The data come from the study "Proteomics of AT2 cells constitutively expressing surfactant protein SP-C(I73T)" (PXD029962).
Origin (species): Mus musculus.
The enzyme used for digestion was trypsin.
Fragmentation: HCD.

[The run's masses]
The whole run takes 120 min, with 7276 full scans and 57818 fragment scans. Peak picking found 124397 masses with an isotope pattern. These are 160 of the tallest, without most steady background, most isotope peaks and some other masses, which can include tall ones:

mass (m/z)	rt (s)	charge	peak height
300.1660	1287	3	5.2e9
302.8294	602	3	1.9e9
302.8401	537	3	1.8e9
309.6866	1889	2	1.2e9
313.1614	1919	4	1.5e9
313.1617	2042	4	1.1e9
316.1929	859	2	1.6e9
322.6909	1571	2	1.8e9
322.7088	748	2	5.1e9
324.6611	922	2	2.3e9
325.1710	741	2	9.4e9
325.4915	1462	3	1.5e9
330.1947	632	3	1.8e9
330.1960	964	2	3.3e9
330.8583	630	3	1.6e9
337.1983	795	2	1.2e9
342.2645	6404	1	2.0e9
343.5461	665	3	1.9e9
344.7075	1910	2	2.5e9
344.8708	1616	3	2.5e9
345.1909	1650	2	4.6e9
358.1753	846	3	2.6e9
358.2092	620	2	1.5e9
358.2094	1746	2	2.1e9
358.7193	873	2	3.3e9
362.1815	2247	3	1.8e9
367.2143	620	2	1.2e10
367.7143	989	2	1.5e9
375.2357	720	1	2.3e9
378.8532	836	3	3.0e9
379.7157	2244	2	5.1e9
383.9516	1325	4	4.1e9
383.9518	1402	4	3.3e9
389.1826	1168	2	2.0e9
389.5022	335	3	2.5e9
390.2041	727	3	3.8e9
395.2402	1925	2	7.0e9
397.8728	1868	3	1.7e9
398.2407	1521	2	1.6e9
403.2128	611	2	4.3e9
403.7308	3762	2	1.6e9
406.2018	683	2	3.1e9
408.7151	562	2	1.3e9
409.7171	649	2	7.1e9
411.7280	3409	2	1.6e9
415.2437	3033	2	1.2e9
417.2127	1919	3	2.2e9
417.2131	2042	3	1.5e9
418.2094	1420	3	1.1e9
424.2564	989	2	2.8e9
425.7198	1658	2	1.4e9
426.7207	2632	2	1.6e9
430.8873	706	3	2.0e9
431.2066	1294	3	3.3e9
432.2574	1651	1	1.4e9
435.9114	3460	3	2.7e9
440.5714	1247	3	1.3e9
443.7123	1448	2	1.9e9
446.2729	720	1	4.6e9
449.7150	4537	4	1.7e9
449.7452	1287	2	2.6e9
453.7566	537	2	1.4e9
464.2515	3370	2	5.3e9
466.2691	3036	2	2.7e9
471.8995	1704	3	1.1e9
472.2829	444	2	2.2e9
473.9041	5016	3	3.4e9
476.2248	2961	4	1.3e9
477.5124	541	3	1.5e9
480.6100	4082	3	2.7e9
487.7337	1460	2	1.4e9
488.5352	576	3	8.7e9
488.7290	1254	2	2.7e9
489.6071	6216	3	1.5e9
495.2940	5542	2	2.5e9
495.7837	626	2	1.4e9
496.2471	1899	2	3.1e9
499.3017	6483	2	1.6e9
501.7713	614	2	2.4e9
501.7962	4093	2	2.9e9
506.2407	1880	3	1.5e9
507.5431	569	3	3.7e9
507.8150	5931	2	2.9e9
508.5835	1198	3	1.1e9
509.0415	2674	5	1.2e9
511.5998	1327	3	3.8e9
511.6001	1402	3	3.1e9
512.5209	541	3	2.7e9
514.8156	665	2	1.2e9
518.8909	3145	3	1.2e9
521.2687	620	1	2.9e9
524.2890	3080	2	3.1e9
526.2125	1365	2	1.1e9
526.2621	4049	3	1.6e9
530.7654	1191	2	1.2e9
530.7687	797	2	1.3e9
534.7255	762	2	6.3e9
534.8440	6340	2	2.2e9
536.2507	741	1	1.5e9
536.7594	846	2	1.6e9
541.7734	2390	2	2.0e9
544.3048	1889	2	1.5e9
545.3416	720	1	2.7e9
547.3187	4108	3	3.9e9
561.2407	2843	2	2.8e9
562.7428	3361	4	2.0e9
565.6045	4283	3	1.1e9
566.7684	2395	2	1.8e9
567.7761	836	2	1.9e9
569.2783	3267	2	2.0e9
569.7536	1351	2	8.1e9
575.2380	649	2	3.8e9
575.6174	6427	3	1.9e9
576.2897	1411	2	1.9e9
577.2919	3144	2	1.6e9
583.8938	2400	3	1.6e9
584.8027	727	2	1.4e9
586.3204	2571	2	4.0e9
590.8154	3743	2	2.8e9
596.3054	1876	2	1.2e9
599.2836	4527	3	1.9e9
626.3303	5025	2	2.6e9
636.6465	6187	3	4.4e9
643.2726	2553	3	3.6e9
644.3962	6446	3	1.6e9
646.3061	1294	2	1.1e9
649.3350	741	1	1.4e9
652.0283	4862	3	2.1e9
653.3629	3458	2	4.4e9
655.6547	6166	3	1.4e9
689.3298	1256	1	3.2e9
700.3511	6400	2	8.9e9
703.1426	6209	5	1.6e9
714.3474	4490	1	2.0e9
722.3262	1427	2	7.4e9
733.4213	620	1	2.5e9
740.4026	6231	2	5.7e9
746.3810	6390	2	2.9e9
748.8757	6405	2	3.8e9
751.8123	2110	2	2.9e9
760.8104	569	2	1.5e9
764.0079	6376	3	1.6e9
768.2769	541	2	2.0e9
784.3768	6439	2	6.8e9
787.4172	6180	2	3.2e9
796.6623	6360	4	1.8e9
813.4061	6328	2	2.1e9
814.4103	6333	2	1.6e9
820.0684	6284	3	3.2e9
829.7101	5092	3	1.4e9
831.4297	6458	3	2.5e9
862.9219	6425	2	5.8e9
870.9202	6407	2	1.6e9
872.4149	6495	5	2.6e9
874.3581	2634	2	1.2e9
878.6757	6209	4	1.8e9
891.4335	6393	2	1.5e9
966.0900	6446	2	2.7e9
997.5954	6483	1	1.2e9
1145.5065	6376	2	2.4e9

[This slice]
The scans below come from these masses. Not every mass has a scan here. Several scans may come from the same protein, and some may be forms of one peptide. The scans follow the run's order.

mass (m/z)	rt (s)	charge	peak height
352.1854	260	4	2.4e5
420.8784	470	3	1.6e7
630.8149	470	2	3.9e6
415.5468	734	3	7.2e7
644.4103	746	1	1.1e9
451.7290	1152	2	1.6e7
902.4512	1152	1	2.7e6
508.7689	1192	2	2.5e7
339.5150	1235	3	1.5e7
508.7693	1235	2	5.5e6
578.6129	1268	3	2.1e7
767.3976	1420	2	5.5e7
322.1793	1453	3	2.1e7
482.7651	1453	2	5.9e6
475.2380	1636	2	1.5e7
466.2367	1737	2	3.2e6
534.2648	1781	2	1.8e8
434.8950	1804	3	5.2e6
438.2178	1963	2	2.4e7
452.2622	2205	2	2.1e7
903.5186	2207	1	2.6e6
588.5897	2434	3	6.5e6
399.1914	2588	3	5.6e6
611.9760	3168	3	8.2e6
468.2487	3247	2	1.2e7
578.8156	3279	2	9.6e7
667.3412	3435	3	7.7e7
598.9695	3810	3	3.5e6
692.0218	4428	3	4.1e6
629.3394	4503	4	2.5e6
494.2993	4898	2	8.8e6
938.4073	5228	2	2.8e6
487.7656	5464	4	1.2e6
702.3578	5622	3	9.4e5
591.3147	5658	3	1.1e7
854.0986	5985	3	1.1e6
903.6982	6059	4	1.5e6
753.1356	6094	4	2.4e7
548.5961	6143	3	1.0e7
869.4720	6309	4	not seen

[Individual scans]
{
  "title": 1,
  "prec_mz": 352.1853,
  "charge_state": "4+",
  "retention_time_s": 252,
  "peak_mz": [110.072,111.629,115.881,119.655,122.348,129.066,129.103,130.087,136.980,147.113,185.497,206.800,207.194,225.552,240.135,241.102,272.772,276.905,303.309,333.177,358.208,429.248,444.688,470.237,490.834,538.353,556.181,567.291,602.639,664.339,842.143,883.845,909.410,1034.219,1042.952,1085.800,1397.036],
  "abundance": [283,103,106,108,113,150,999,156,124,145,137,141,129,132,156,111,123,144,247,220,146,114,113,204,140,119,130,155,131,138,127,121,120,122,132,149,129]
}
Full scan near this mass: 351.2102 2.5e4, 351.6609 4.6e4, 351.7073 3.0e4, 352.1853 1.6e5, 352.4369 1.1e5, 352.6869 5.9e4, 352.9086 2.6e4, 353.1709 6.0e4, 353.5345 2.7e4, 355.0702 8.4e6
Ions assigned: 110.072 -> imm(H) | 129.103 -> y1-H2O | 130.087 -> y1-NH3 | 147.113 -> y1 | 240.135 -> b2-NH3 | 333.177 -> y3 | 358.208 -> b3 | 470.237 -> y4 | 567.291 -> y5 | 664.339 -> y6
Top candidate: QKTQQQPPHGEK, probability 0.99

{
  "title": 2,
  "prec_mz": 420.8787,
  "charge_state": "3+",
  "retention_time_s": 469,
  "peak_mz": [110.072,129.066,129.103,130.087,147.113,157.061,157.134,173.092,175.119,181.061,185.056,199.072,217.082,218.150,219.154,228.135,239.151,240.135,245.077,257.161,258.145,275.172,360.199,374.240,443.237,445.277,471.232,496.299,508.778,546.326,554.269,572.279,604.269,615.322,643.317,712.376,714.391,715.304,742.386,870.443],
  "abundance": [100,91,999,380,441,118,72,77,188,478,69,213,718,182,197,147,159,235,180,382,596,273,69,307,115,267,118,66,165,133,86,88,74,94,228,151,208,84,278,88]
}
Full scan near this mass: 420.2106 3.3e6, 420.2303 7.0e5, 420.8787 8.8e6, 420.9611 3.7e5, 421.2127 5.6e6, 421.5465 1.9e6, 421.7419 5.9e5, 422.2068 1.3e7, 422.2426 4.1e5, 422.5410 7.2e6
Ions assigned: 129.103 -> y1-H2O | 130.087 -> y1-NH3 | 147.113 -> y1 | 173.092 -> int TA | 217.082 -> a2 | 228.135 -> int VQ | 245.077 -> b2 | 257.161 -> y2-H2O | 258.145 -> y2-NH3 | 275.172 -> y2 | 374.240 -> y3 | 443.237 -> int RGQT | 445.277 -> y4 | 471.232 -> int ERGQ | 508.778 -> y9++ | 546.326 -> y5 | 715.304 -> b6
Top candidate: DEERGQTAVQK, probability 0.99

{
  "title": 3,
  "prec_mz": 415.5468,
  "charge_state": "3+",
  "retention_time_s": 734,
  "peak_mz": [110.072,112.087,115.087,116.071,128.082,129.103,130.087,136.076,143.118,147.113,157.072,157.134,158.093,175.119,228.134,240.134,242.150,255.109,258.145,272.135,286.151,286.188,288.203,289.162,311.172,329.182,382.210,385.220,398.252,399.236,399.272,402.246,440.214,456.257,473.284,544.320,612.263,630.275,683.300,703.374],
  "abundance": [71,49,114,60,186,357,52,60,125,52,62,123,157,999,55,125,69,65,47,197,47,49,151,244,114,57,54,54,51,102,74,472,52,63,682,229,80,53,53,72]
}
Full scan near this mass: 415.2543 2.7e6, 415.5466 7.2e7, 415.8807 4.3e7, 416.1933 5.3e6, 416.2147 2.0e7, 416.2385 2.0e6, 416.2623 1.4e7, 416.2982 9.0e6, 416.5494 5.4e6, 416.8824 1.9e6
Ions assigned: 112.087 -> imm(R-NH3) | 158.093 -> y1-NH3 | 175.119 -> y1 | 228.134 -> int LN | 240.134 -> b2-H2O | 258.145 -> b2 | 272.135 -> y2-NH3 | 289.162 -> y2 | 311.172 -> b3-H2O | 329.182 -> b3 | 385.220 -> y3-NH3 | 402.246 -> y3 | 440.214 -> b4-H2O | 456.257 -> y4-NH3 | 473.284 -> y4 | 544.320 -> y5 | 612.263 -> b6-H2O | 630.275 -> b6 | 683.300 -> b7-H2O
Top candidate: EKAEGDAAALNR, probability 0.99

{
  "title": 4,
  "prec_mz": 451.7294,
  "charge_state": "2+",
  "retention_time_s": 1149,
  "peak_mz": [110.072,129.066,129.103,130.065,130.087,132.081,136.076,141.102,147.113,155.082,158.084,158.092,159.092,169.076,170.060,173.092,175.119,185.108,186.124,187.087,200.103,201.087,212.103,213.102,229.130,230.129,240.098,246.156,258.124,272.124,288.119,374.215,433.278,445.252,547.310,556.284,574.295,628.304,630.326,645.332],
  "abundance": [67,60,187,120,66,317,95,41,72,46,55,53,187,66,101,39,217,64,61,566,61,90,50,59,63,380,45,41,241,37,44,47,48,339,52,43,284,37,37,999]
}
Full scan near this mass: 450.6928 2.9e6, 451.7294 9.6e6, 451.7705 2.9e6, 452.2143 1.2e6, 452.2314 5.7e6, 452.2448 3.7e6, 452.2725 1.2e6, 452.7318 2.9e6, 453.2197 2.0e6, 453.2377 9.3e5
Ions assigned: 158.092 -> y1-NH3 | 159.092 -> imm(W) | 173.092 -> int AE-CO | 175.119 -> y1 | 200.103 -> int AQ | 201.087 -> int AE | 229.130 -> y2-NH3 | 230.129 -> a2 | 246.156 -> y2 | 258.124 -> b2 | 272.124 -> int AEA | 374.215 -> y3 | 445.252 -> y4 | 556.284 -> y5-H2O | 574.295 -> y5 | 628.304 -> y6-NH3 | 645.332 -> y6
Top candidate: AWAEAQAR, probability 0.99

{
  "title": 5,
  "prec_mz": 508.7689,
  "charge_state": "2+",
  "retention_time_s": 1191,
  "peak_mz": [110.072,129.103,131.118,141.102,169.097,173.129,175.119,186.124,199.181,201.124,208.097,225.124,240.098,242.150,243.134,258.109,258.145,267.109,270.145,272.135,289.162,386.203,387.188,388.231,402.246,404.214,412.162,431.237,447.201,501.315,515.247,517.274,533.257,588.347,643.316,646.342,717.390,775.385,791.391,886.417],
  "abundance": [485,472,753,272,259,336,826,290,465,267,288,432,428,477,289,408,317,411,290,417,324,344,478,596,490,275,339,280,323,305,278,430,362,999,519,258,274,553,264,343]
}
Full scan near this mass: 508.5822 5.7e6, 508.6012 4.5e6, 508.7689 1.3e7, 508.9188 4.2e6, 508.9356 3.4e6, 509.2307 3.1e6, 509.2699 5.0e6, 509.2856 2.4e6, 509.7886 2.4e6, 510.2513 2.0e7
Ions assigned: 129.103 -> y1-H2O | 225.124 -> b2-NH3 | 242.150 -> b2 | 258.145 -> y2-H2O | 386.203 -> y3-H2O | 387.188 -> y3-NH3 | 404.214 -> y3 | 515.247 -> y4-H2O | 533.257 -> y4 | 646.342 -> y5 | 775.385 -> y6 | 886.417 -> y7-NH3
Top candidate: LQELEQEK, probability 0.99

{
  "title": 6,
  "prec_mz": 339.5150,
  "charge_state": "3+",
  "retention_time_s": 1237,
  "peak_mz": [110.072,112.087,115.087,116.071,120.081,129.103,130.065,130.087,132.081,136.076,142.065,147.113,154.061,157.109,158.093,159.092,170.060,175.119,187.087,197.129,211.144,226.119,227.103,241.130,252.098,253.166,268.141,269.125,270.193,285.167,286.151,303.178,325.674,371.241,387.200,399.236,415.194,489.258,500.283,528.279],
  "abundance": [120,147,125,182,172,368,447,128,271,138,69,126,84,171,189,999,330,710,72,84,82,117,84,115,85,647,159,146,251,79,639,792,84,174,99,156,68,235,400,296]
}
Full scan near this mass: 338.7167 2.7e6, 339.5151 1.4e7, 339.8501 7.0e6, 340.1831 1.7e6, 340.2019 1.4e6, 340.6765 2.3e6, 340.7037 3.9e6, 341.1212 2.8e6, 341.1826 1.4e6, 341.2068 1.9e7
Ions assigned: 112.087 -> imm(R-NH3) | 157.109 -> y1-H2O | 158.093 -> y1-NH3 | 159.092 -> imm(W) | 175.119 -> y1 | 253.166 -> b2-NH3 | 270.193 -> b2 | 285.167 -> y2-H2O | 286.151 -> y2-NH3 | 303.178 -> y2 | 371.241 -> a3 | 399.236 -> b3 | 415.194 -> int REE | 489.258 -> y3 | 500.283 -> a4 | 528.279 -> b4
Top candidate: LREEWQR, probability 0.99

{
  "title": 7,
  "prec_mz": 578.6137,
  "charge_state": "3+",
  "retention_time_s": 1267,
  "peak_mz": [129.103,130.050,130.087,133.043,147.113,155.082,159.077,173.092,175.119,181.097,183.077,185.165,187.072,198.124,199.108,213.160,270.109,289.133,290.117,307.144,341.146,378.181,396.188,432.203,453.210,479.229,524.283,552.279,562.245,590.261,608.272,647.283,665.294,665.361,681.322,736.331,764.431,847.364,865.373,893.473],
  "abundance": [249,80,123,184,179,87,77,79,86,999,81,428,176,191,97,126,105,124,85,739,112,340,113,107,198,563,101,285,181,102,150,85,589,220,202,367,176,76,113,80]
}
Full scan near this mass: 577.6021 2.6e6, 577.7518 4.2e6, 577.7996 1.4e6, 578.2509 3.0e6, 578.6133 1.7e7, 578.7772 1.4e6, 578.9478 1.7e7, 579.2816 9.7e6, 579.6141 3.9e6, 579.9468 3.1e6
Ions assigned: 129.103 -> a1 | 130.087 -> y1-NH3 | 133.043 -> imm(C(cam)) | 147.113 -> y1 | 155.082 -> int TA-H2O | 159.077 -> int TG | 173.092 -> int TA | 187.072 -> int GE | 289.133 -> y2-H2O | 290.117 -> y2-NH3 | 307.144 -> y2 | 378.181 -> y3 | 479.229 -> y4 | 590.261 -> y5-H2O | 608.272 -> y5 | 647.283 -> y6-H2O | 665.294 -> y6 | 736.331 -> y7 | 847.364 -> y8-H2O | 865.373 -> y8
Top candidate: [+57.0215]-VLPMNTGVEAGETAC[+57.0215]K, probability 0.35; VLPM[+57.0215]NTGVEAGETAC[+57.0215]K, probability 0.35

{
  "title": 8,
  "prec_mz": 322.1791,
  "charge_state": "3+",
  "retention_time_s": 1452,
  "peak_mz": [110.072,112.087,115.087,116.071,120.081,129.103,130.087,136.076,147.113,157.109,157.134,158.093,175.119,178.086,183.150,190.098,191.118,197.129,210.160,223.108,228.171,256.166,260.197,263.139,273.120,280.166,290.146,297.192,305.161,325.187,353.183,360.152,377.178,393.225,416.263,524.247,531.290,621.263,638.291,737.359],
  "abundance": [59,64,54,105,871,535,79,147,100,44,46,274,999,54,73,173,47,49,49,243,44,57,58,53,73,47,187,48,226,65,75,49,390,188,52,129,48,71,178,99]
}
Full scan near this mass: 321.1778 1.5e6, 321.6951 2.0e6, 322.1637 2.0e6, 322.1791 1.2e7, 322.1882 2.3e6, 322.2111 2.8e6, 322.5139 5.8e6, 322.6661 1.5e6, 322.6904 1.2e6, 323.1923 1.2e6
Ions assigned: 112.087 -> imm(R-NH3) | 120.081 -> imm(F) | 157.109 -> y1-H2O | 158.093 -> y1-NH3 | 175.119 -> y1 | 210.160 -> b2-H2O | 228.171 -> b2 | 273.120 -> y2-NH3 | 290.146 -> y2 | 360.152 -> y3-NH3 | 377.178 -> y3 | 524.247 -> y4 | 621.263 -> y5-NH3 | 638.291 -> y5 | 737.359 -> y6
Top candidate: VKVNFSDR, probability 0.95

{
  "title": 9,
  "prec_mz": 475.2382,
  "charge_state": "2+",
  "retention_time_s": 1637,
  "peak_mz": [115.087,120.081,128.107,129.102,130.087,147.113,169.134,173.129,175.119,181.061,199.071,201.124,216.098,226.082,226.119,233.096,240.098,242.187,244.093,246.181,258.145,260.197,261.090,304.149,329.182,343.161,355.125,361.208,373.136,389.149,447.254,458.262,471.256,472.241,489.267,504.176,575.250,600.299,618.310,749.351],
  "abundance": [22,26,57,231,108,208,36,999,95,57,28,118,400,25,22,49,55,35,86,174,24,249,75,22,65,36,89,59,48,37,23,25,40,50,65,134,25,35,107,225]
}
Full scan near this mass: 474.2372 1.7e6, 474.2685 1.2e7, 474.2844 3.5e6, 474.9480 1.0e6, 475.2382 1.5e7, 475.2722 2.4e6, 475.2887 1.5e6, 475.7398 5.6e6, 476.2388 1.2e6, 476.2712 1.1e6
Ions assigned: 129.102 -> y1-H2O | 130.087 -> y1-NH3 | 147.113 -> y1 | 173.129 -> a2 | 201.124 -> b2 | 216.098 -> int QD-CO | 233.096 -> int ME-CO | 244.093 -> int QD | 246.181 -> y2 | 261.090 -> int ME | 343.161 -> int QDV | 355.125 -> int EQD-H2O | 361.208 -> y3 | 373.136 -> int EQD | 389.149 -> int MEQ | 471.256 -> y4-H2O | 472.241 -> y4-NH3 | 489.267 -> y4 | 504.176 -> int MEQD | 600.299 -> y5-H2O | 618.310 -> y5 | 749.351 -> y6
Top candidate: SLMEQDVK, probability 0.99

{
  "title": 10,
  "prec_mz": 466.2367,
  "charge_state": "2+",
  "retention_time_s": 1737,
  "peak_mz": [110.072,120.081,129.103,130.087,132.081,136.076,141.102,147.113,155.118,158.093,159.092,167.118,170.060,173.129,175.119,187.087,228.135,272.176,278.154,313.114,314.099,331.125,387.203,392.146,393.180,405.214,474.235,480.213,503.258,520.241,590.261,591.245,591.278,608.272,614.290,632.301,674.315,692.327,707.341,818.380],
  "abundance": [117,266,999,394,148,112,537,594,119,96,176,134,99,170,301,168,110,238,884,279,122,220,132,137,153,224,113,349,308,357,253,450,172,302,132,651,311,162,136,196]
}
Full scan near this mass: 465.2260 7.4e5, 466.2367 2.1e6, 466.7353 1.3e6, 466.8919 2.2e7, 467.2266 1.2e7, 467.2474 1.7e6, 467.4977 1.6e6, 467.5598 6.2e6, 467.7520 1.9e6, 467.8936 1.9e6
Ions assigned: 158.093 -> y1-NH3 | 159.092 -> imm(W) | 175.119 -> y1 | 272.176 -> a2 | 503.258 -> y4 | 614.290 -> y5-H2O | 632.301 -> y5 | 818.380 -> y6
Top candidate: LWEAQER, probability 0.95

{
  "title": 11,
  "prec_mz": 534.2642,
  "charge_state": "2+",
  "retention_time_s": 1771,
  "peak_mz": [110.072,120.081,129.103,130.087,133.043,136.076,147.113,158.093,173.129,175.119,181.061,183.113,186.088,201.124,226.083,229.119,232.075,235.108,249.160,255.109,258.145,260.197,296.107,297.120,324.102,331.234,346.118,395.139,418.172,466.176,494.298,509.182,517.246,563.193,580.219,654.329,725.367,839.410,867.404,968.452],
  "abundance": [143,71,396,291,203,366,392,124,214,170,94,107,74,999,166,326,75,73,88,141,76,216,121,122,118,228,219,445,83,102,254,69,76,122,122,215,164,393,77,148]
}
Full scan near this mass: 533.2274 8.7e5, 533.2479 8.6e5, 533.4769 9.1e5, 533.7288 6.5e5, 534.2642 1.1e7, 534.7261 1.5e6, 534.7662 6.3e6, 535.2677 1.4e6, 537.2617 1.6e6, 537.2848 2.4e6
Ions assigned: 129.103 -> y1-H2O | 130.087 -> y1-NH3 | 133.043 -> imm(C(cam)) | 136.076 -> imm(Y) | 147.113 -> y1 | 158.093 -> int NA-CO | 186.088 -> int NA | 201.124 -> a2 | 229.119 -> b2 | 232.075 -> int AC[+57.0215] | 235.108 -> int YA | 260.197 -> y2 | 296.107 -> int C[+57.0215]Y-CO | 324.102 -> int C[+57.0215]Y | 331.234 -> y3 | 346.118 -> int NAC[+57.0215] | 395.139 -> int AC[+57.0215]Y | 466.176 -> int AC[+57.0215]YA | 494.298 -> y4 | 509.182 -> int NAC[+57.0215]Y | 654.329 -> y5 | 725.367 -> y6 | 839.410 -> y7 | 968.452 -> y8
Top candidate: VENAC[+57.0215]YALK, probability 0.99

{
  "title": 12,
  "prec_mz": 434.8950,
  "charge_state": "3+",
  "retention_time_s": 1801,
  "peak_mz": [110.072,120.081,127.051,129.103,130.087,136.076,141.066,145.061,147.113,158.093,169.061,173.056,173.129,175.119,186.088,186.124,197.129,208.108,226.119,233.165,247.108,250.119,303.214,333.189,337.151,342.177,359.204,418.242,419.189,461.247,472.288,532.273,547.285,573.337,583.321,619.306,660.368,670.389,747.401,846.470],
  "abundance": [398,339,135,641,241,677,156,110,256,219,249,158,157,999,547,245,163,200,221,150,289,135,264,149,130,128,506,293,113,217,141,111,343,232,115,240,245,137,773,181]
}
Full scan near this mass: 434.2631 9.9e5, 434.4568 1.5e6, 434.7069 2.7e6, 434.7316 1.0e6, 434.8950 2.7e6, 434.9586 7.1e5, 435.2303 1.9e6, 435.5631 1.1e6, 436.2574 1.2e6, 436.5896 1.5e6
Ions assigned: 136.076 -> imm(Y) | 158.093 -> y1-NH3 | 175.119 -> y1 | 342.177 -> y3-NH3 | 359.204 -> y3 | 619.306 -> b6
Top candidate: VAVADYVEPSPR, probability 0.45; GSAALDAPTDTRK, probability 0.05

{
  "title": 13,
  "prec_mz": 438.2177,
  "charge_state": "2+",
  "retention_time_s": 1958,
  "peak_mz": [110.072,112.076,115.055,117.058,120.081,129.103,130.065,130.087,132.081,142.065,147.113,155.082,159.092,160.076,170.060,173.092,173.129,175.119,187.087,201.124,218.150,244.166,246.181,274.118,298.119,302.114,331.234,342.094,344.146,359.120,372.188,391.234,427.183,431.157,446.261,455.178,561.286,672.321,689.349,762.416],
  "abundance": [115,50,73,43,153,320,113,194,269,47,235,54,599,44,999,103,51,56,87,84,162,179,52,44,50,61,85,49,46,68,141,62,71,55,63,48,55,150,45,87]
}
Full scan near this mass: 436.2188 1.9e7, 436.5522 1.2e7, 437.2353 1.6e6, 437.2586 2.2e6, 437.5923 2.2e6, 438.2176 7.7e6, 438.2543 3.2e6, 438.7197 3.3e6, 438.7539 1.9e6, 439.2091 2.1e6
Ions assigned: 129.103 -> y1-H2O | 130.087 -> y1-NH3 | 147.113 -> y1 | 159.092 -> imm(W) | 201.124 -> y2-NH3 | 218.150 -> y2 | 298.119 -> b2-NH3 | 331.234 -> y3 | 344.146 -> int DDL | 359.120 -> int QDD | 446.261 -> y4 | 561.286 -> y5 | 672.321 -> y6-NH3 | 689.349 -> y6
Top candidate: WQDDLAK, probability 0.99

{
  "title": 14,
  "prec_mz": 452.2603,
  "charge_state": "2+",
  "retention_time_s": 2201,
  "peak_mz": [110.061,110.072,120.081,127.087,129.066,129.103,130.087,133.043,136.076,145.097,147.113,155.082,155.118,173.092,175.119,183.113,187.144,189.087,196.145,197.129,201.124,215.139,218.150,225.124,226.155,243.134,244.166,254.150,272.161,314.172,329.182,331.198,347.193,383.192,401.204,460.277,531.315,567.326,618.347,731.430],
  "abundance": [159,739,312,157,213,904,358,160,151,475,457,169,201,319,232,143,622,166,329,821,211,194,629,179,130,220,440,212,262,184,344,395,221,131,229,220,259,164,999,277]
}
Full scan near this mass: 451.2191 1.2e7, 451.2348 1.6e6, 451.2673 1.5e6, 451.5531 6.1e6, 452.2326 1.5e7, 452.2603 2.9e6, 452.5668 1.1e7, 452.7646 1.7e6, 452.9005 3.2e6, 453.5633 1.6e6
Ions assigned: 129.103 -> y1-H2O | 130.087 -> y1-NH3 | 145.097 -> a2 | 147.113 -> y1 | 155.082 -> b2-H2O | 173.092 -> b2 | 201.124 -> y2-NH3 | 218.150 -> y2 | 254.150 -> int ISA-H2O | 272.161 -> int ISA | 314.172 -> int ALE | 329.182 -> y3-H2O | 347.193 -> y3 | 401.204 -> int SALE | 460.277 -> y4 | 531.315 -> y5 | 618.347 -> y6 | 731.430 -> y7
Top candidate: ATISALEAK, probability 0.99

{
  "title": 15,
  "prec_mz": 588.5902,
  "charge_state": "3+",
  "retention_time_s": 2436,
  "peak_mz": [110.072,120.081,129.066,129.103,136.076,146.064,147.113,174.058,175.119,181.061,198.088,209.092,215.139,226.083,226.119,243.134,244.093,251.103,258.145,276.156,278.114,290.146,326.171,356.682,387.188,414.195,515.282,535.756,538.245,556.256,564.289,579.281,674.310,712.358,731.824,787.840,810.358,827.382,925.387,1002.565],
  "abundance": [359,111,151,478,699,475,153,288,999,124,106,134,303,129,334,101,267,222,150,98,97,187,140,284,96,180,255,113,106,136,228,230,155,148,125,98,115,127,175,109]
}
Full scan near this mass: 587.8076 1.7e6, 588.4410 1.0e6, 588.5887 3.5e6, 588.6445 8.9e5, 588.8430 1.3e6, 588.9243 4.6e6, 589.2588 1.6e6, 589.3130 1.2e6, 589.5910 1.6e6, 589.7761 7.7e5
Ions assigned: 136.076 -> imm(Y) | 146.064 -> a1 | 174.058 -> b1 | 175.119 -> y1 | 244.093 -> int QD | 251.103 -> int SY | 278.114 -> int YN | 356.682 -> y5++ | 414.195 -> y6++ | 535.756 -> y8++ | 538.245 -> int MSYR | 564.289 -> y4-NH3 | 674.310 -> y10++ | 712.358 -> y5 | 731.824 -> y11++ | 810.358 -> y6-NH3 | 827.382 -> y6 | 925.387 -> y7-NH3
Top candidate: [+42.0106]-MQDYNKDDMSYRR, probability 0.99

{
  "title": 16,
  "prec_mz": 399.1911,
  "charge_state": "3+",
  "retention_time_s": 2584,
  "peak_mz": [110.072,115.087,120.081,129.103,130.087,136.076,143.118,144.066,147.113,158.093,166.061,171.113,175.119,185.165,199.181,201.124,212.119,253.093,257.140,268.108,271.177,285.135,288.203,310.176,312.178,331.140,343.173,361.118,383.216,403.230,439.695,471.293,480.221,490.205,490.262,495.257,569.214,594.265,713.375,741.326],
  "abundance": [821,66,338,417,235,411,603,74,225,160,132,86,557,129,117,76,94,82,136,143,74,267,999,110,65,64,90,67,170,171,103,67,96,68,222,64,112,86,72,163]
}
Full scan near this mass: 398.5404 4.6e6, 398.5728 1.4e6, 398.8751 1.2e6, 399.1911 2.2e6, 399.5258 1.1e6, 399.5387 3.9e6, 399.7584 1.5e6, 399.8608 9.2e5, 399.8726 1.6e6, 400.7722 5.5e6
Ions assigned: 110.072 -> imm(H) | 120.081 -> imm(F) | 129.103 -> y1-H2O | 130.087 -> y1-NH3 | 136.076 -> imm(Y) | 143.118 -> a2 | 147.113 -> y1 | 171.113 -> b2 | 310.176 -> y2 | 361.118 -> int MDN | 439.695 -> y7++ | 495.257 -> y4 | 741.326 -> y6
Top candidate: AVFHMDNAYK, probability 0.99
Probably co-isolated: NLHDNLSDLR (3+, m/z 399.54): 175.119 -> y1 | 288.203 -> y2 | 403.230 -> y3 | 480.221 -> b4 | 490.262 -> y4 | 594.265 -> b5

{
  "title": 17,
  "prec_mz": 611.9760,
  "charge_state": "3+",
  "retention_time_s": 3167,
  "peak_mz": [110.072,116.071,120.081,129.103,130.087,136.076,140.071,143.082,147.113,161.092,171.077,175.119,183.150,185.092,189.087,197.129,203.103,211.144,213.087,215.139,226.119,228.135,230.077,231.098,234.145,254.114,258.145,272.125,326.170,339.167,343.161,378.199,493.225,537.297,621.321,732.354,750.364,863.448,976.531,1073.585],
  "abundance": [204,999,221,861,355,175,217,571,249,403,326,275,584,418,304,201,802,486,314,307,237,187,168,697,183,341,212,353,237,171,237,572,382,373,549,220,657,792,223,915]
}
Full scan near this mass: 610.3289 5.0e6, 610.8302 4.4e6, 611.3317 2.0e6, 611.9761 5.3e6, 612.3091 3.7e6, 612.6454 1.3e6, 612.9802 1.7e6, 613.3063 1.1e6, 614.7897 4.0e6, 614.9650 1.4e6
Ions assigned: 129.103 -> y1-H2O | 130.087 -> y1-NH3 | 147.113 -> y1 | 161.092 -> y3++ | 171.077 -> b2-H2O | 183.150 -> int PL-CO | 185.092 -> int DP-CO | 189.087 -> b2 | 203.103 -> int TT | 211.144 -> int PL | 213.087 -> int DP | 228.135 -> int LN | 230.077 -> int ND | 231.098 -> int TE | 234.145 -> y2 | 258.145 -> int EK | 272.125 -> b3-H2O | 326.170 -> int DPL | 343.161 -> int LND | 378.199 -> y4 | 493.225 -> y5 | 537.297 -> y10++ | 621.321 -> y6 | 732.354 -> y7-H2O | 750.364 -> y7 | 863.448 -> y8 | 976.531 -> y9 | 1073.585 -> y10
Top candidate: STTELNDPLIEKN[+0.9840]GSSK, probability 0.99

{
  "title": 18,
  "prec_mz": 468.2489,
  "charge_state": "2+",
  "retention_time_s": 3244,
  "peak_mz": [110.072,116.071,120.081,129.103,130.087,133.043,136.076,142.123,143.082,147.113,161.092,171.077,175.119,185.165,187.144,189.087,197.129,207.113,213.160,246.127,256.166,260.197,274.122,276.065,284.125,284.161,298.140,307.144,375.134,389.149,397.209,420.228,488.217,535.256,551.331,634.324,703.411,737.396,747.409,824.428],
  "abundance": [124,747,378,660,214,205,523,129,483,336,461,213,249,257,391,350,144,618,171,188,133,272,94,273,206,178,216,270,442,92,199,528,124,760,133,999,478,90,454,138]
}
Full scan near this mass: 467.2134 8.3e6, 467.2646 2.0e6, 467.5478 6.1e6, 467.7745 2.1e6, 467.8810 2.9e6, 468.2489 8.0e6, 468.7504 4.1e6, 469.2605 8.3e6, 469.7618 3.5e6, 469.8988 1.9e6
Ions assigned: 129.103 -> y1-H2O | 130.087 -> y1-NH3 | 133.043 -> imm(C(cam)) | 147.113 -> y1 | 161.092 -> a2 | 171.077 -> b2-H2O | 189.087 -> b2 | 260.197 -> y2 | 284.161 -> b3-H2O | 375.134 -> int VDC[+57.0215] | 389.149 -> int DC[+57.0215]L | 420.228 -> y3 | 488.217 -> int IVDC[+57.0215] | 535.256 -> y4 | 634.324 -> y5 | 747.409 -> y6
Top candidate: STIVDC[+57.0215]LK, probability 0.99

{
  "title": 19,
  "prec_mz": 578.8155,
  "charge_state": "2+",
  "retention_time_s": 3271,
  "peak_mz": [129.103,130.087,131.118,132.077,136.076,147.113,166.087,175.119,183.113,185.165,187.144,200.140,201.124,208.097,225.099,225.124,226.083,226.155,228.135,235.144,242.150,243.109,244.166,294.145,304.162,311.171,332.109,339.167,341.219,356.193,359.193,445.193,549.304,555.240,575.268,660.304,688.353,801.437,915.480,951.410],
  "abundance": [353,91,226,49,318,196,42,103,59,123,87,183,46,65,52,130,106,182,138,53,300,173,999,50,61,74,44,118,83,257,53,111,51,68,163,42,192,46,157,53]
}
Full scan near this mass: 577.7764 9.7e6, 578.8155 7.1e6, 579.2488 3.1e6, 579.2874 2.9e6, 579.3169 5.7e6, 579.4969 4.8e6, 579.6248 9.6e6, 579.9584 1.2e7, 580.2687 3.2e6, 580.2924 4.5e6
Ions assigned: 129.103 -> y1-H2O | 130.087 -> y1-NH3 | 147.113 -> y1 | 183.113 -> int LS-H2O | 200.140 -> int NI-CO | 201.124 -> int LS | 225.124 -> b2-NH3 | 226.155 -> y2-H2O | 228.135 -> int NI | 242.150 -> b2 | 243.109 -> int QN | 244.166 -> y2 | 332.109 -> int SED | 339.167 -> b3-NH3 | 341.219 -> int NIL | 356.193 -> b3 | 359.193 -> y3 | 445.193 -> int LSED | 575.268 -> y5 | 688.353 -> y6 | 801.437 -> y7 | 915.480 -> y8
Top candidate: IQNILSEDPK, probability 0.99

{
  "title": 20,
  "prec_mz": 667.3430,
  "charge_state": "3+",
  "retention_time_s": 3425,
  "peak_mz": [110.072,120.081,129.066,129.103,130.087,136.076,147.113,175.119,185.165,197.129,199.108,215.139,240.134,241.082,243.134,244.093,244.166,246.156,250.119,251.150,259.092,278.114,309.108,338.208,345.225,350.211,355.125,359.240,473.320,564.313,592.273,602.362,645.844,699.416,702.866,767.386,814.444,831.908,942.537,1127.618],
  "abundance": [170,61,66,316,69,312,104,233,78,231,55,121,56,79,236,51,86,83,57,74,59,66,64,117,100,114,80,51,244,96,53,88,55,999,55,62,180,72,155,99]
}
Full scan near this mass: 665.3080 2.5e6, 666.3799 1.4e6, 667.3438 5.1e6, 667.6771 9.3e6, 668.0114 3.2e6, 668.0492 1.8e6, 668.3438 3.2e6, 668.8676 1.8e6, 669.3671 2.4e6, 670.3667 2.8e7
Ions assigned: 136.076 -> imm(Y) | 175.119 -> y1 | 197.129 -> a2 | 215.139 -> int LE-CO | 241.082 -> int EE-H2O | 243.134 -> int LE | 244.093 -> int EN | 246.156 -> y2 | 250.119 -> int NY-CO | 259.092 -> int EE | 278.114 -> int NY | 338.208 -> b3 | 345.225 -> y3 | 350.211 -> y6++ | 473.320 -> y4 | 564.313 -> y10++ | 602.362 -> y5 | 645.844 -> y11++ | 699.416 -> y6 | 702.866 -> y12++ | 767.386 -> y13++ | 814.444 -> y7 | 831.908 -> y14++ | 942.537 -> y8 | 1127.618 -> y10
Top candidate: [-17.0265]-QILEENYGQKDPEKVAR, probability 0.99

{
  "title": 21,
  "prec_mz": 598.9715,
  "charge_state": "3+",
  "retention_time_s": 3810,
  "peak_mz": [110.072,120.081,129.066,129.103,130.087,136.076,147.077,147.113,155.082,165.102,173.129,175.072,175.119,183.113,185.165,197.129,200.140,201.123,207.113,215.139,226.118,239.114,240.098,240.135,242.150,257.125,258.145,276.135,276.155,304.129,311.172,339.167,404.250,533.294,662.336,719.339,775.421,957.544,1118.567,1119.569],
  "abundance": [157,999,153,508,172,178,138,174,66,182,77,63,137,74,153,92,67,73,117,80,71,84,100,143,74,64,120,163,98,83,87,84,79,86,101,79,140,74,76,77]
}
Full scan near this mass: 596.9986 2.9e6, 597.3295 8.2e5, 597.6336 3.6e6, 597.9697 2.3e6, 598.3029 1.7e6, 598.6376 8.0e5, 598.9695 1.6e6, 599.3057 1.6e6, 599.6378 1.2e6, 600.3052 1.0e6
Ions assigned: 120.081 -> imm(F) | 129.103 -> y1-H2O | 130.087 -> y1-NH3 | 147.077 -> a2 | 147.113 -> y1 | 173.129 -> int VT-CO | 175.072 -> b2 | 183.113 -> int VT-H2O | 201.123 -> int VT | 242.150 -> int QL | 257.125 -> int QQ | 258.145 -> y2-H2O | 276.135 -> int FQ | 276.155 -> y2 | 304.129 -> b3-H2O | 404.250 -> y3 | 533.294 -> y4 | 662.336 -> y5 | 775.421 -> y6 | 1118.567 -> y9 | 1119.569 -> y9 isotope
Top candidate: SSFQQVTNQLEEKEK, probability 0.99

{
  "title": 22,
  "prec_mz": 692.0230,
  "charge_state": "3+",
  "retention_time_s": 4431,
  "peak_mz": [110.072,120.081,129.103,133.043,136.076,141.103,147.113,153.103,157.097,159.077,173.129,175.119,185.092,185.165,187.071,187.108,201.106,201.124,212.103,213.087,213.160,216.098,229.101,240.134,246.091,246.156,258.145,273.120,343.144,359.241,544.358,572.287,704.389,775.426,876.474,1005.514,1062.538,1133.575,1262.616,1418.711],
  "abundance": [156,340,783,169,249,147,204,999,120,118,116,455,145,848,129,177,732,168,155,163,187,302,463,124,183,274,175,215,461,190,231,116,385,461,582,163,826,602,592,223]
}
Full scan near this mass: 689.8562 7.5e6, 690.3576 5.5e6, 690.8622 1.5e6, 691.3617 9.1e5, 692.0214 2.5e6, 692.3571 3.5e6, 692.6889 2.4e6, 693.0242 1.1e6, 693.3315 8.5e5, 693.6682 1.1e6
Ions assigned: 129.103 -> int GV-CO | 133.043 -> imm(C(cam)) | 157.097 -> int GV | 159.077 -> int TG | 175.119 -> y1 | 185.165 -> a2 | 187.071 -> int GE | 201.106 -> int PM-CO | 213.160 -> b2 | 216.098 -> int NT | 229.101 -> int PM | 240.134 -> int TGV-H2O | 246.091 -> int MN | 246.156 -> y2 | 258.145 -> int TGV | 273.120 -> int NTG | 343.144 -> int PMN | 359.241 -> y3 | 544.358 -> y4 | 704.389 -> y5 | 775.426 -> y6 | 876.474 -> y7 | 1005.514 -> y8 | 1062.538 -> y9 | 1133.575 -> y10 | 1262.616 -> y11 | 1418.711 -> y13
Top candidate: VLPMNTGVEAGETAC[+57.0215]K[+57.0215]LAR, probability 0.90

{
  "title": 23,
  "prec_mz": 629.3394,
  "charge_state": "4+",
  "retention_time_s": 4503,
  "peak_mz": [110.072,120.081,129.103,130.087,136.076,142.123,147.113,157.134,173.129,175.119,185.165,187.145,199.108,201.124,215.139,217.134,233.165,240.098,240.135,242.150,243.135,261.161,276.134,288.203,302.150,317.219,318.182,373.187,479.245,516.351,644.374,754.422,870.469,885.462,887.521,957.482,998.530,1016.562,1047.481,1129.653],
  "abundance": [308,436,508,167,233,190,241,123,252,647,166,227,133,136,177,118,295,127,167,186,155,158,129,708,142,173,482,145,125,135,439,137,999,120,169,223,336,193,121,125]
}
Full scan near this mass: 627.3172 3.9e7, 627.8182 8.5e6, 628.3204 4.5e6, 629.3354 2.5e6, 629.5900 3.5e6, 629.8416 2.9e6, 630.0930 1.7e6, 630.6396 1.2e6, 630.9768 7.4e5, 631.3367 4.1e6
Ions assigned: 129.103 -> y1-H2O | 130.087 -> y1-NH3 | 147.113 -> y1 | 187.145 -> a2 | 215.139 -> b2 | 516.351 -> y4 | 887.521 -> y7 | 1016.562 -> y8 | 1129.653 -> y9
Top candidate: LTQEKEQQESLALEELELQKK, probability 0.90

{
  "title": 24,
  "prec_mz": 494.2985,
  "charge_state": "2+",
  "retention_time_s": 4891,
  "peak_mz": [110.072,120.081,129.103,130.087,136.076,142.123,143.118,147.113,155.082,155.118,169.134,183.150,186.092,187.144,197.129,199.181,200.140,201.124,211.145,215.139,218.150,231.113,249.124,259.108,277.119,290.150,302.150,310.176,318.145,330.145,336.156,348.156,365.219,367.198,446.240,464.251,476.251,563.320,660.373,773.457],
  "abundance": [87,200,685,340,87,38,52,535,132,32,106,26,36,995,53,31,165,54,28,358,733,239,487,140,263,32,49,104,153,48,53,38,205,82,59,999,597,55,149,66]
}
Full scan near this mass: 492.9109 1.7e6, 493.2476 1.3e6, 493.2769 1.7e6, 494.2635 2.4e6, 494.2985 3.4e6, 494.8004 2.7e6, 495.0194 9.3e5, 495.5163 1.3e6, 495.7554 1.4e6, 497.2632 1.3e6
Ions assigned: 129.103 -> y1-H2O | 130.087 -> y1-NH3 | 136.076 -> imm(Y) | 147.113 -> y1 | 155.082 -> int PG | 183.150 -> int LP-CO | 187.144 -> a2 | 197.129 -> b2-H2O | 211.145 -> int LP | 215.139 -> b2 | 310.176 -> y2 | 318.145 -> int PGY | 367.198 -> y3 | 446.240 -> y4-H2O | 464.251 -> y4 | 563.320 -> y5 | 660.373 -> y6 | 773.457 -> y7
Top candidate: TLLPVPGYK, probability 0.99

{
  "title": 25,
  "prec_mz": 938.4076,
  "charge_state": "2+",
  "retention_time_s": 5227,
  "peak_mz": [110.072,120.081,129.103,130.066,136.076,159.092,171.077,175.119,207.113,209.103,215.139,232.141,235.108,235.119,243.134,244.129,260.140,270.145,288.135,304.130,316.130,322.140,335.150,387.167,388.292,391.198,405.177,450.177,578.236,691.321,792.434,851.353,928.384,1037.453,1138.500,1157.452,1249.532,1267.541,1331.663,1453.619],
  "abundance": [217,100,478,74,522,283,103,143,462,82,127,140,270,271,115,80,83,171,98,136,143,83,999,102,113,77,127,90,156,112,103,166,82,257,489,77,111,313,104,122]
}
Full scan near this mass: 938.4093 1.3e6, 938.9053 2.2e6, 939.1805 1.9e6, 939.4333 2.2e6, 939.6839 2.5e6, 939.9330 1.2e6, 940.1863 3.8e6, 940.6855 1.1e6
Ions assigned: 136.076 -> imm(Y) | 159.092 -> imm(W) | 175.119 -> y1 | 207.113 -> a2 | 235.108 -> b2 | 260.140 -> int TW-CO | 288.135 -> int TW | 304.130 -> b3-H2O | 316.130 -> int WE | 322.140 -> b3 | 335.150 -> y2 | 405.177 -> b4-H2O | 450.177 -> y3 | 578.236 -> y4 | 691.321 -> y5 | 851.353 -> y6 | 1037.453 -> y8 | 1138.500 -> y9 | 1249.532 -> y10-H2O | 1267.541 -> y10 | 1453.619 -> y11
Top candidate: AYSTWETVSC[+57.0215]LQDC[+57.0215]R, probability 0.99

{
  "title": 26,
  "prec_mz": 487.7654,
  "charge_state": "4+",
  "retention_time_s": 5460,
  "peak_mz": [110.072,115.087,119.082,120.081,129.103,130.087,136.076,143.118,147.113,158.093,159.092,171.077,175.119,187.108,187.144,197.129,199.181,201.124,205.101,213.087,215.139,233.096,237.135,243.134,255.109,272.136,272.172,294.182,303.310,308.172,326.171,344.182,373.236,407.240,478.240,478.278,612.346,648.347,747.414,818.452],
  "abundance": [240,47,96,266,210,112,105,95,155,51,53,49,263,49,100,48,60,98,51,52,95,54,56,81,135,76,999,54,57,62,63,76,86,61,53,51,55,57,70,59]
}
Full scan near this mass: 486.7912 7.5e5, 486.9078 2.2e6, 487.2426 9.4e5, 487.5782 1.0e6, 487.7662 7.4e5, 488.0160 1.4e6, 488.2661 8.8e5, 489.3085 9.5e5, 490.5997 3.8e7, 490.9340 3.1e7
Ions assigned: 110.072 -> imm(H) | 158.093 -> y1-NH3 | 175.119 -> y1 | 205.101 -> int TM-CO | 213.087 -> int DP | 215.139 -> a2 | 233.096 -> int TM | 237.135 -> int VH | 243.134 -> b2 | 272.172 -> y2 | 308.172 -> int AVH | 326.171 -> b3-H2O | 344.182 -> b3 | 407.240 -> int VAVH | 478.240 -> int HPKD | 612.346 -> y5
Top candidate: IETMLGDVAVAVHPKDPR, probability 0.90

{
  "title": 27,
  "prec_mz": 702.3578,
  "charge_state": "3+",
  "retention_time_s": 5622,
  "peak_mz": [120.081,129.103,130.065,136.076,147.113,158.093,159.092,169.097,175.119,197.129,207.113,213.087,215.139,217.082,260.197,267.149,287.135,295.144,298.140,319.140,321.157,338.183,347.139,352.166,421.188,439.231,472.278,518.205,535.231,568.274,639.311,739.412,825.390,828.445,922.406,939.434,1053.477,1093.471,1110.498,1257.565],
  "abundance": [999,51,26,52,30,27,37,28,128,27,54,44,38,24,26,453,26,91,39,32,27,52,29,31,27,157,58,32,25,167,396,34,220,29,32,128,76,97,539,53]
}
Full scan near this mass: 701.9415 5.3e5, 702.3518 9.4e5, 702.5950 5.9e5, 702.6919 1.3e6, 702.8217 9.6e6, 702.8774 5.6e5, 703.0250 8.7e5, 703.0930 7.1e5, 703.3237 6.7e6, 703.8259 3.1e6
Ions assigned: 129.103 -> y1-H2O | 147.113 -> y1 | 169.097 -> b2-H2O | 298.140 -> b3-H2O
Top candidate: VSELTGQVQAAEKELQSC[+57.0215]K, probability 0.60
Probably co-isolated: FFGNNWAETYR (2+, m/z 702.82): 175.119 -> y1 | 295.144 -> b2 | 338.183 -> y2 | 352.166 -> b3 | 439.231 -> y3 | 568.274 -> y4 | 639.311 -> y5 | 825.390 -> y6 | 939.434 -> y7 | 1053.477 -> y8 | 1110.498 -> y9 | 1257.565 -> y10

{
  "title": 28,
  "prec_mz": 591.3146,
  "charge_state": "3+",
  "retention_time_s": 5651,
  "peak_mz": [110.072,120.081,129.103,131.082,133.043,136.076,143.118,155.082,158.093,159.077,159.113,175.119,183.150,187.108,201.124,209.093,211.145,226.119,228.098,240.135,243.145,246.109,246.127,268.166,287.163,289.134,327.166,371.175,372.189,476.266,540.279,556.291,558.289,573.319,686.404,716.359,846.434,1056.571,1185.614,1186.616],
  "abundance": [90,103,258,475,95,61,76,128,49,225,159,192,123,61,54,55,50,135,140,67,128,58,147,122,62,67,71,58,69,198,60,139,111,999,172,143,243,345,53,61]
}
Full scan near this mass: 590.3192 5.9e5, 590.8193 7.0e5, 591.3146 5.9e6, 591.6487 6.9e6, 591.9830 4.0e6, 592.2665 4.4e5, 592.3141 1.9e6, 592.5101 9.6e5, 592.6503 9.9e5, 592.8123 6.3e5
Ions assigned: 131.082 -> a2 | 133.043 -> imm(C(cam)) | 155.082 -> int PG | 158.093 -> y1-NH3 | 159.077 -> b2 | 159.113 -> int SV-CO | 175.119 -> y1 | 183.150 -> int PI-CO | 187.108 -> int SV | 211.145 -> int PI | 228.098 -> b3-H2O | 243.145 -> int NK | 246.109 -> b3 | 268.166 -> int LPG | 287.163 -> y5++ | 289.134 -> y2-NH3 | 327.166 -> b4-H2O | 371.175 -> int PIC[+57.0215] | 372.189 -> int NKE | 476.266 -> y4 | 556.291 -> y5-NH3 | 573.319 -> y5 | 686.404 -> y6 | 716.359 -> b7 | 846.434 -> y7 | 1056.571 -> y9 | 1185.614 -> y10 | 1186.616 -> y10 isotope
Top candidate: SASVNKEPIC[+57.0215]LPGIMR, probability 0.99

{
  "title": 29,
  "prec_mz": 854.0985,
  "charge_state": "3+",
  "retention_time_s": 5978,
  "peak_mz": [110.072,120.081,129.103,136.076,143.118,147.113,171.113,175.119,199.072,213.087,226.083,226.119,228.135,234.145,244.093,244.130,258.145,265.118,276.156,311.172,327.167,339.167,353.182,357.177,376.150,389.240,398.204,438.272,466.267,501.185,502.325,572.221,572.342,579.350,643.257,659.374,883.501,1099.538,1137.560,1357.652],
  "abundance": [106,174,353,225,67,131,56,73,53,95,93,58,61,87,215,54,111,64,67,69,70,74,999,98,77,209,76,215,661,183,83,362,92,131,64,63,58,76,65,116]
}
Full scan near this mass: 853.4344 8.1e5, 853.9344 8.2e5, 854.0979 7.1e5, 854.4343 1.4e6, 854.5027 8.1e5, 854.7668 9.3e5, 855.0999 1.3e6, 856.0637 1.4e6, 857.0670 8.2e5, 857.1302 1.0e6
Ions assigned: 110.072 -> imm(H) | 120.081 -> imm(F) | 129.103 -> y1-H2O | 136.076 -> imm(Y) | 147.113 -> y1 | 226.083 -> b2-H2O | 226.119 -> int GSV-H2O | 234.145 -> y2 | 244.093 -> b2 | 244.130 -> int GSV | 339.167 -> b3-H2O | 357.177 -> b3 | 572.342 -> y5 | 659.374 -> y6
Top candidate: ENLLDKFGSVTPDGQYHSPIQSK, probability 0.90

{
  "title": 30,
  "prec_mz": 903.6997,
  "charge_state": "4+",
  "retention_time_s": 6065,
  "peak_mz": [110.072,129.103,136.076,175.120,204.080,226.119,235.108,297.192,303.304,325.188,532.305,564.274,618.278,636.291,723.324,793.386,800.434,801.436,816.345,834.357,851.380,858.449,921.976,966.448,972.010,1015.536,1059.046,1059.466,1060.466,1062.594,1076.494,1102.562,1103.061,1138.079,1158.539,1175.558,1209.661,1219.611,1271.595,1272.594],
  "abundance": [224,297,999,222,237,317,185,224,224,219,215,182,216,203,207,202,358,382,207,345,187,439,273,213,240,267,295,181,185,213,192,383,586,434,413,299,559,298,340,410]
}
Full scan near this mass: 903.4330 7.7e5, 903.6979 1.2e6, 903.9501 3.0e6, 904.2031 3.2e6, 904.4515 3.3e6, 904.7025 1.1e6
Ions assigned: 110.072 -> imm(H) | 136.076 -> imm(Y) | 175.120 -> y1 | 226.119 -> int QP | 235.108 -> int YA | 325.188 -> int PAGV | 564.274 -> y5 | 618.278 -> b5-H2O | 636.291 -> b5 | 723.324 -> b6 | 800.434 -> y14++ | 834.357 -> b7-NH3 | 851.380 -> b7 | 921.976 -> y16++ | 1059.466 -> b10-NH3 | 1060.466 -> b10-NH3 isotope | 1076.494 -> b10 | 1158.539 -> b11-NH3 | 1175.558 -> b11 | 1209.661 -> y11
Top candidate: QSPWHSQPAGVYASSSVQDFSRPPPQLLSTSNR, probability 0.90

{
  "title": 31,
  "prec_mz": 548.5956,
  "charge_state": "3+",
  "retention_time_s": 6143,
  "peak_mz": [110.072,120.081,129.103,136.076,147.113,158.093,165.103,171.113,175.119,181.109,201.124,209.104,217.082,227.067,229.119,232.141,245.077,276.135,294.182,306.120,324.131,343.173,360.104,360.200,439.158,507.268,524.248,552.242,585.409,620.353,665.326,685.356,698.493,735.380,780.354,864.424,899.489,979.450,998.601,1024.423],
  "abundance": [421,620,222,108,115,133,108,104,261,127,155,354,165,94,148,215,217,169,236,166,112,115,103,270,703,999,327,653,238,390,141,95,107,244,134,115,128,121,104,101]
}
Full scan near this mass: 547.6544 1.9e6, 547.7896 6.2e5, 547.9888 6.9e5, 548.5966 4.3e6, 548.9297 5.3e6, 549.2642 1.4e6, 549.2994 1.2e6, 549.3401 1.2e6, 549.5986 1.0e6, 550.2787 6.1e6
Ions assigned: 110.072 -> imm(H) | 120.081 -> imm(F) | 158.093 -> y1-NH3 | 175.119 -> y1 | 181.109 -> a2 | 201.124 -> int DI-CO | 209.104 -> b2 | 217.082 -> int DE-CO | 227.067 -> int DE-H2O | 229.119 -> int DI | 232.141 -> y2 | 245.077 -> int DE | 276.135 -> int FQ | 306.120 -> b3-H2O | 324.131 -> b3 | 343.173 -> y3-NH3 | 360.104 -> int DED | 360.200 -> y3 | 439.158 -> b4 | 507.268 -> y4 | 524.248 -> a5 | 552.242 -> b5 | 620.353 -> y5 | 665.326 -> b6 | 735.380 -> y6 | 780.354 -> b7 | 864.424 -> y7 | 979.450 -> y8 | 1024.423 -> b9
Top candidate: HADDILDEDIFQGR, probability 0.99

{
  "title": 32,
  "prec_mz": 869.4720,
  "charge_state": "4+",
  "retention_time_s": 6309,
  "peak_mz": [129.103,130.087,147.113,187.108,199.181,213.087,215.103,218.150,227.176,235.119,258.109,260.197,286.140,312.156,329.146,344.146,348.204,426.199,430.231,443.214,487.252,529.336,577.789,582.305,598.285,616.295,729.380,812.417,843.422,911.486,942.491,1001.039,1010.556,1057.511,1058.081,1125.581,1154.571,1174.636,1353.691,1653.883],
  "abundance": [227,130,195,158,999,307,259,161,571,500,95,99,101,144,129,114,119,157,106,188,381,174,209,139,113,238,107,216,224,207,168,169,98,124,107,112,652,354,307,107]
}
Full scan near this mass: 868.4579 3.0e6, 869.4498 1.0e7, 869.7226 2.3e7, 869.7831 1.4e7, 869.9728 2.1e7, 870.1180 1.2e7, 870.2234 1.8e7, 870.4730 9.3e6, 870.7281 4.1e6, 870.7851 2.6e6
Ions assigned: 129.103 -> y1-H2O | 130.087 -> y1-NH3 | 147.113 -> y1 | 199.181 -> a2 | 227.176 -> b2 | 258.109 -> int AEG | 260.197 -> y2 | 286.140 -> int VDA | 329.146 -> int AQE | 348.204 -> int PHI | 529.336 -> y5 | 582.305 -> int PHIYA | 729.380 -> b14-NH3++ | 911.486 -> b17++ | 1001.039 -> y19++ | 1174.636 -> y22++ | 1653.883 -> y16
Top candidate: IIVDAQEATSVPHIYAIGDVAEGRPELTPTAIK, probability 0.60

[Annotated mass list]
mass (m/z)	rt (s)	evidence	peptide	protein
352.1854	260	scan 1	QKTQQQPPHGEK	Vars1
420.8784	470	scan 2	DEERGQTAVQK	Cbr1
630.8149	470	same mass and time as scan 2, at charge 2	DEERGQTAVQK	Cbr1
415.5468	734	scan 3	EKAEGDAAALNR	Tpm4
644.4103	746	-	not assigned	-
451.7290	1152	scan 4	AWAEAQAR	Lmo7
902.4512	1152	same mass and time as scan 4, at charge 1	AWAEAQAR	Lmo7
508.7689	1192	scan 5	LQELEQEK	Lmo7
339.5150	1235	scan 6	LREEWQR	Lmo7
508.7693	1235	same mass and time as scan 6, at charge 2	LREEWQR	Lmo7
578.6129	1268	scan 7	[+57.0215]-VLPMNTGVEAGETAC[+57.0215]K (only a guess)	Oat, if the peptide is right
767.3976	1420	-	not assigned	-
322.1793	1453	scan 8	VKVNFSDR	Fermt2
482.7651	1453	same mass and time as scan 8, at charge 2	VKVNFSDR	Fermt2
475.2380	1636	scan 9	SLMEQDVK	Fermt2
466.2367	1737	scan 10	LWEAQER	Cdc42bpg
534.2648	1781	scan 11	VENAC[+57.0215]YALK	Tsnax
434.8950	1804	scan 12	VAVADYVEPSPR (only a guess)	Txnrd2, if the peptide is right
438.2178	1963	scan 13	WQDDLAK	Lmo7
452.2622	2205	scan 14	ATISALEAK	Myh10
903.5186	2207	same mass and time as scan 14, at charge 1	ATISALEAK	Myh10
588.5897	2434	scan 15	[+42.0106]-MQDYNKDDMSYRR	Lmo7
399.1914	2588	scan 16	AVFHMDNAYK	Xdh
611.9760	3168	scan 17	STTELNDPLIEKN[+0.9840]GSSK	Lmo7
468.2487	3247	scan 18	STIVDC[+57.0215]LK	Ap1g1
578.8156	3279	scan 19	IQNILSEDPK	Pon1
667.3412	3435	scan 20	[-17.0265]-QILEENYGQKDPEKVAR	Fdps
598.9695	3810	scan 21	SSFQQVTNQLEEKEK	Golga4
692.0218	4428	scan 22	VLPMNTGVEAGETAC[+57.0215]K[+57.0215]LAR	Oat
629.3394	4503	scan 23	LTQEKEQQESLALEELELQKK	Golga4
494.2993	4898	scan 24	TLLPVPGYK	Vars1
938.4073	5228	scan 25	AYSTWETVSC[+57.0215]LQDC[+57.0215]R	Acoxl
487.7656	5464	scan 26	IETMLGDVAVAVHPKDPR	Vars1
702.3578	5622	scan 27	VSELTGQVQAAEKELQSC[+57.0215]K (uncertain)	Golga4, if the peptide is right
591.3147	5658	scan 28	SASVNKEPIC[+57.0215]LPGIMR	Lmo7
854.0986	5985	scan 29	ENLLDKFGSVTPDGQYHSPIQSK	Acoxl
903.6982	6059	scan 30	QSPWHSQPAGVYASSSVQDFSRPPPQLLSTSNR	Lmo7
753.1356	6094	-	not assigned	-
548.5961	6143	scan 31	HADDILDEDIFQGR	Acoxl
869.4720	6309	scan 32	IIVDAQEATSVPHIYAIGDVAEGRPELTPTAIK (uncertain)	Txnrd2, if the peptide is right

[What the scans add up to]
- Scans 1, 24 and 26: 3 peptides of Valine--tRNA ligase (Vars1, Q9Z1Q9). These scans cover residues 251-262, 498-506 and 537-554 of its 1263 residues.
- Scans 4, 5, 6, 13, 15, 17, 28 and 30: 8 peptides of LIM domain only 7 (Lmo7, F6VG99). These scans cover residues 112-124, 564-570, 1155-1161, 1237-1244, 1272-1279, 1351-1367, 1419-1434 and 1452-1484 of its 1604 residues.
- Scans 8 and 9: 2 peptides of Fermitin family homolog 2 (Fermt2, Q8CIB5). These scans cover residues 111-118 and 258-265 of its 680 residues.
- Scans 21 and 23: 2 peptides of Golgin subfamily A member 4 (Golga4, Q91VW5). These scans cover residues 545-565 and 1305-1319 of its 2238 residues. Scan 27 may belong here too.
- Scans 25, 29 and 31: 3 peptides of Acyl-coenzyme A oxidase-like protein (Acoxl, Q9DBS4). These scans cover residues 228-250, 329-342 and 359-373 of its 632 residues.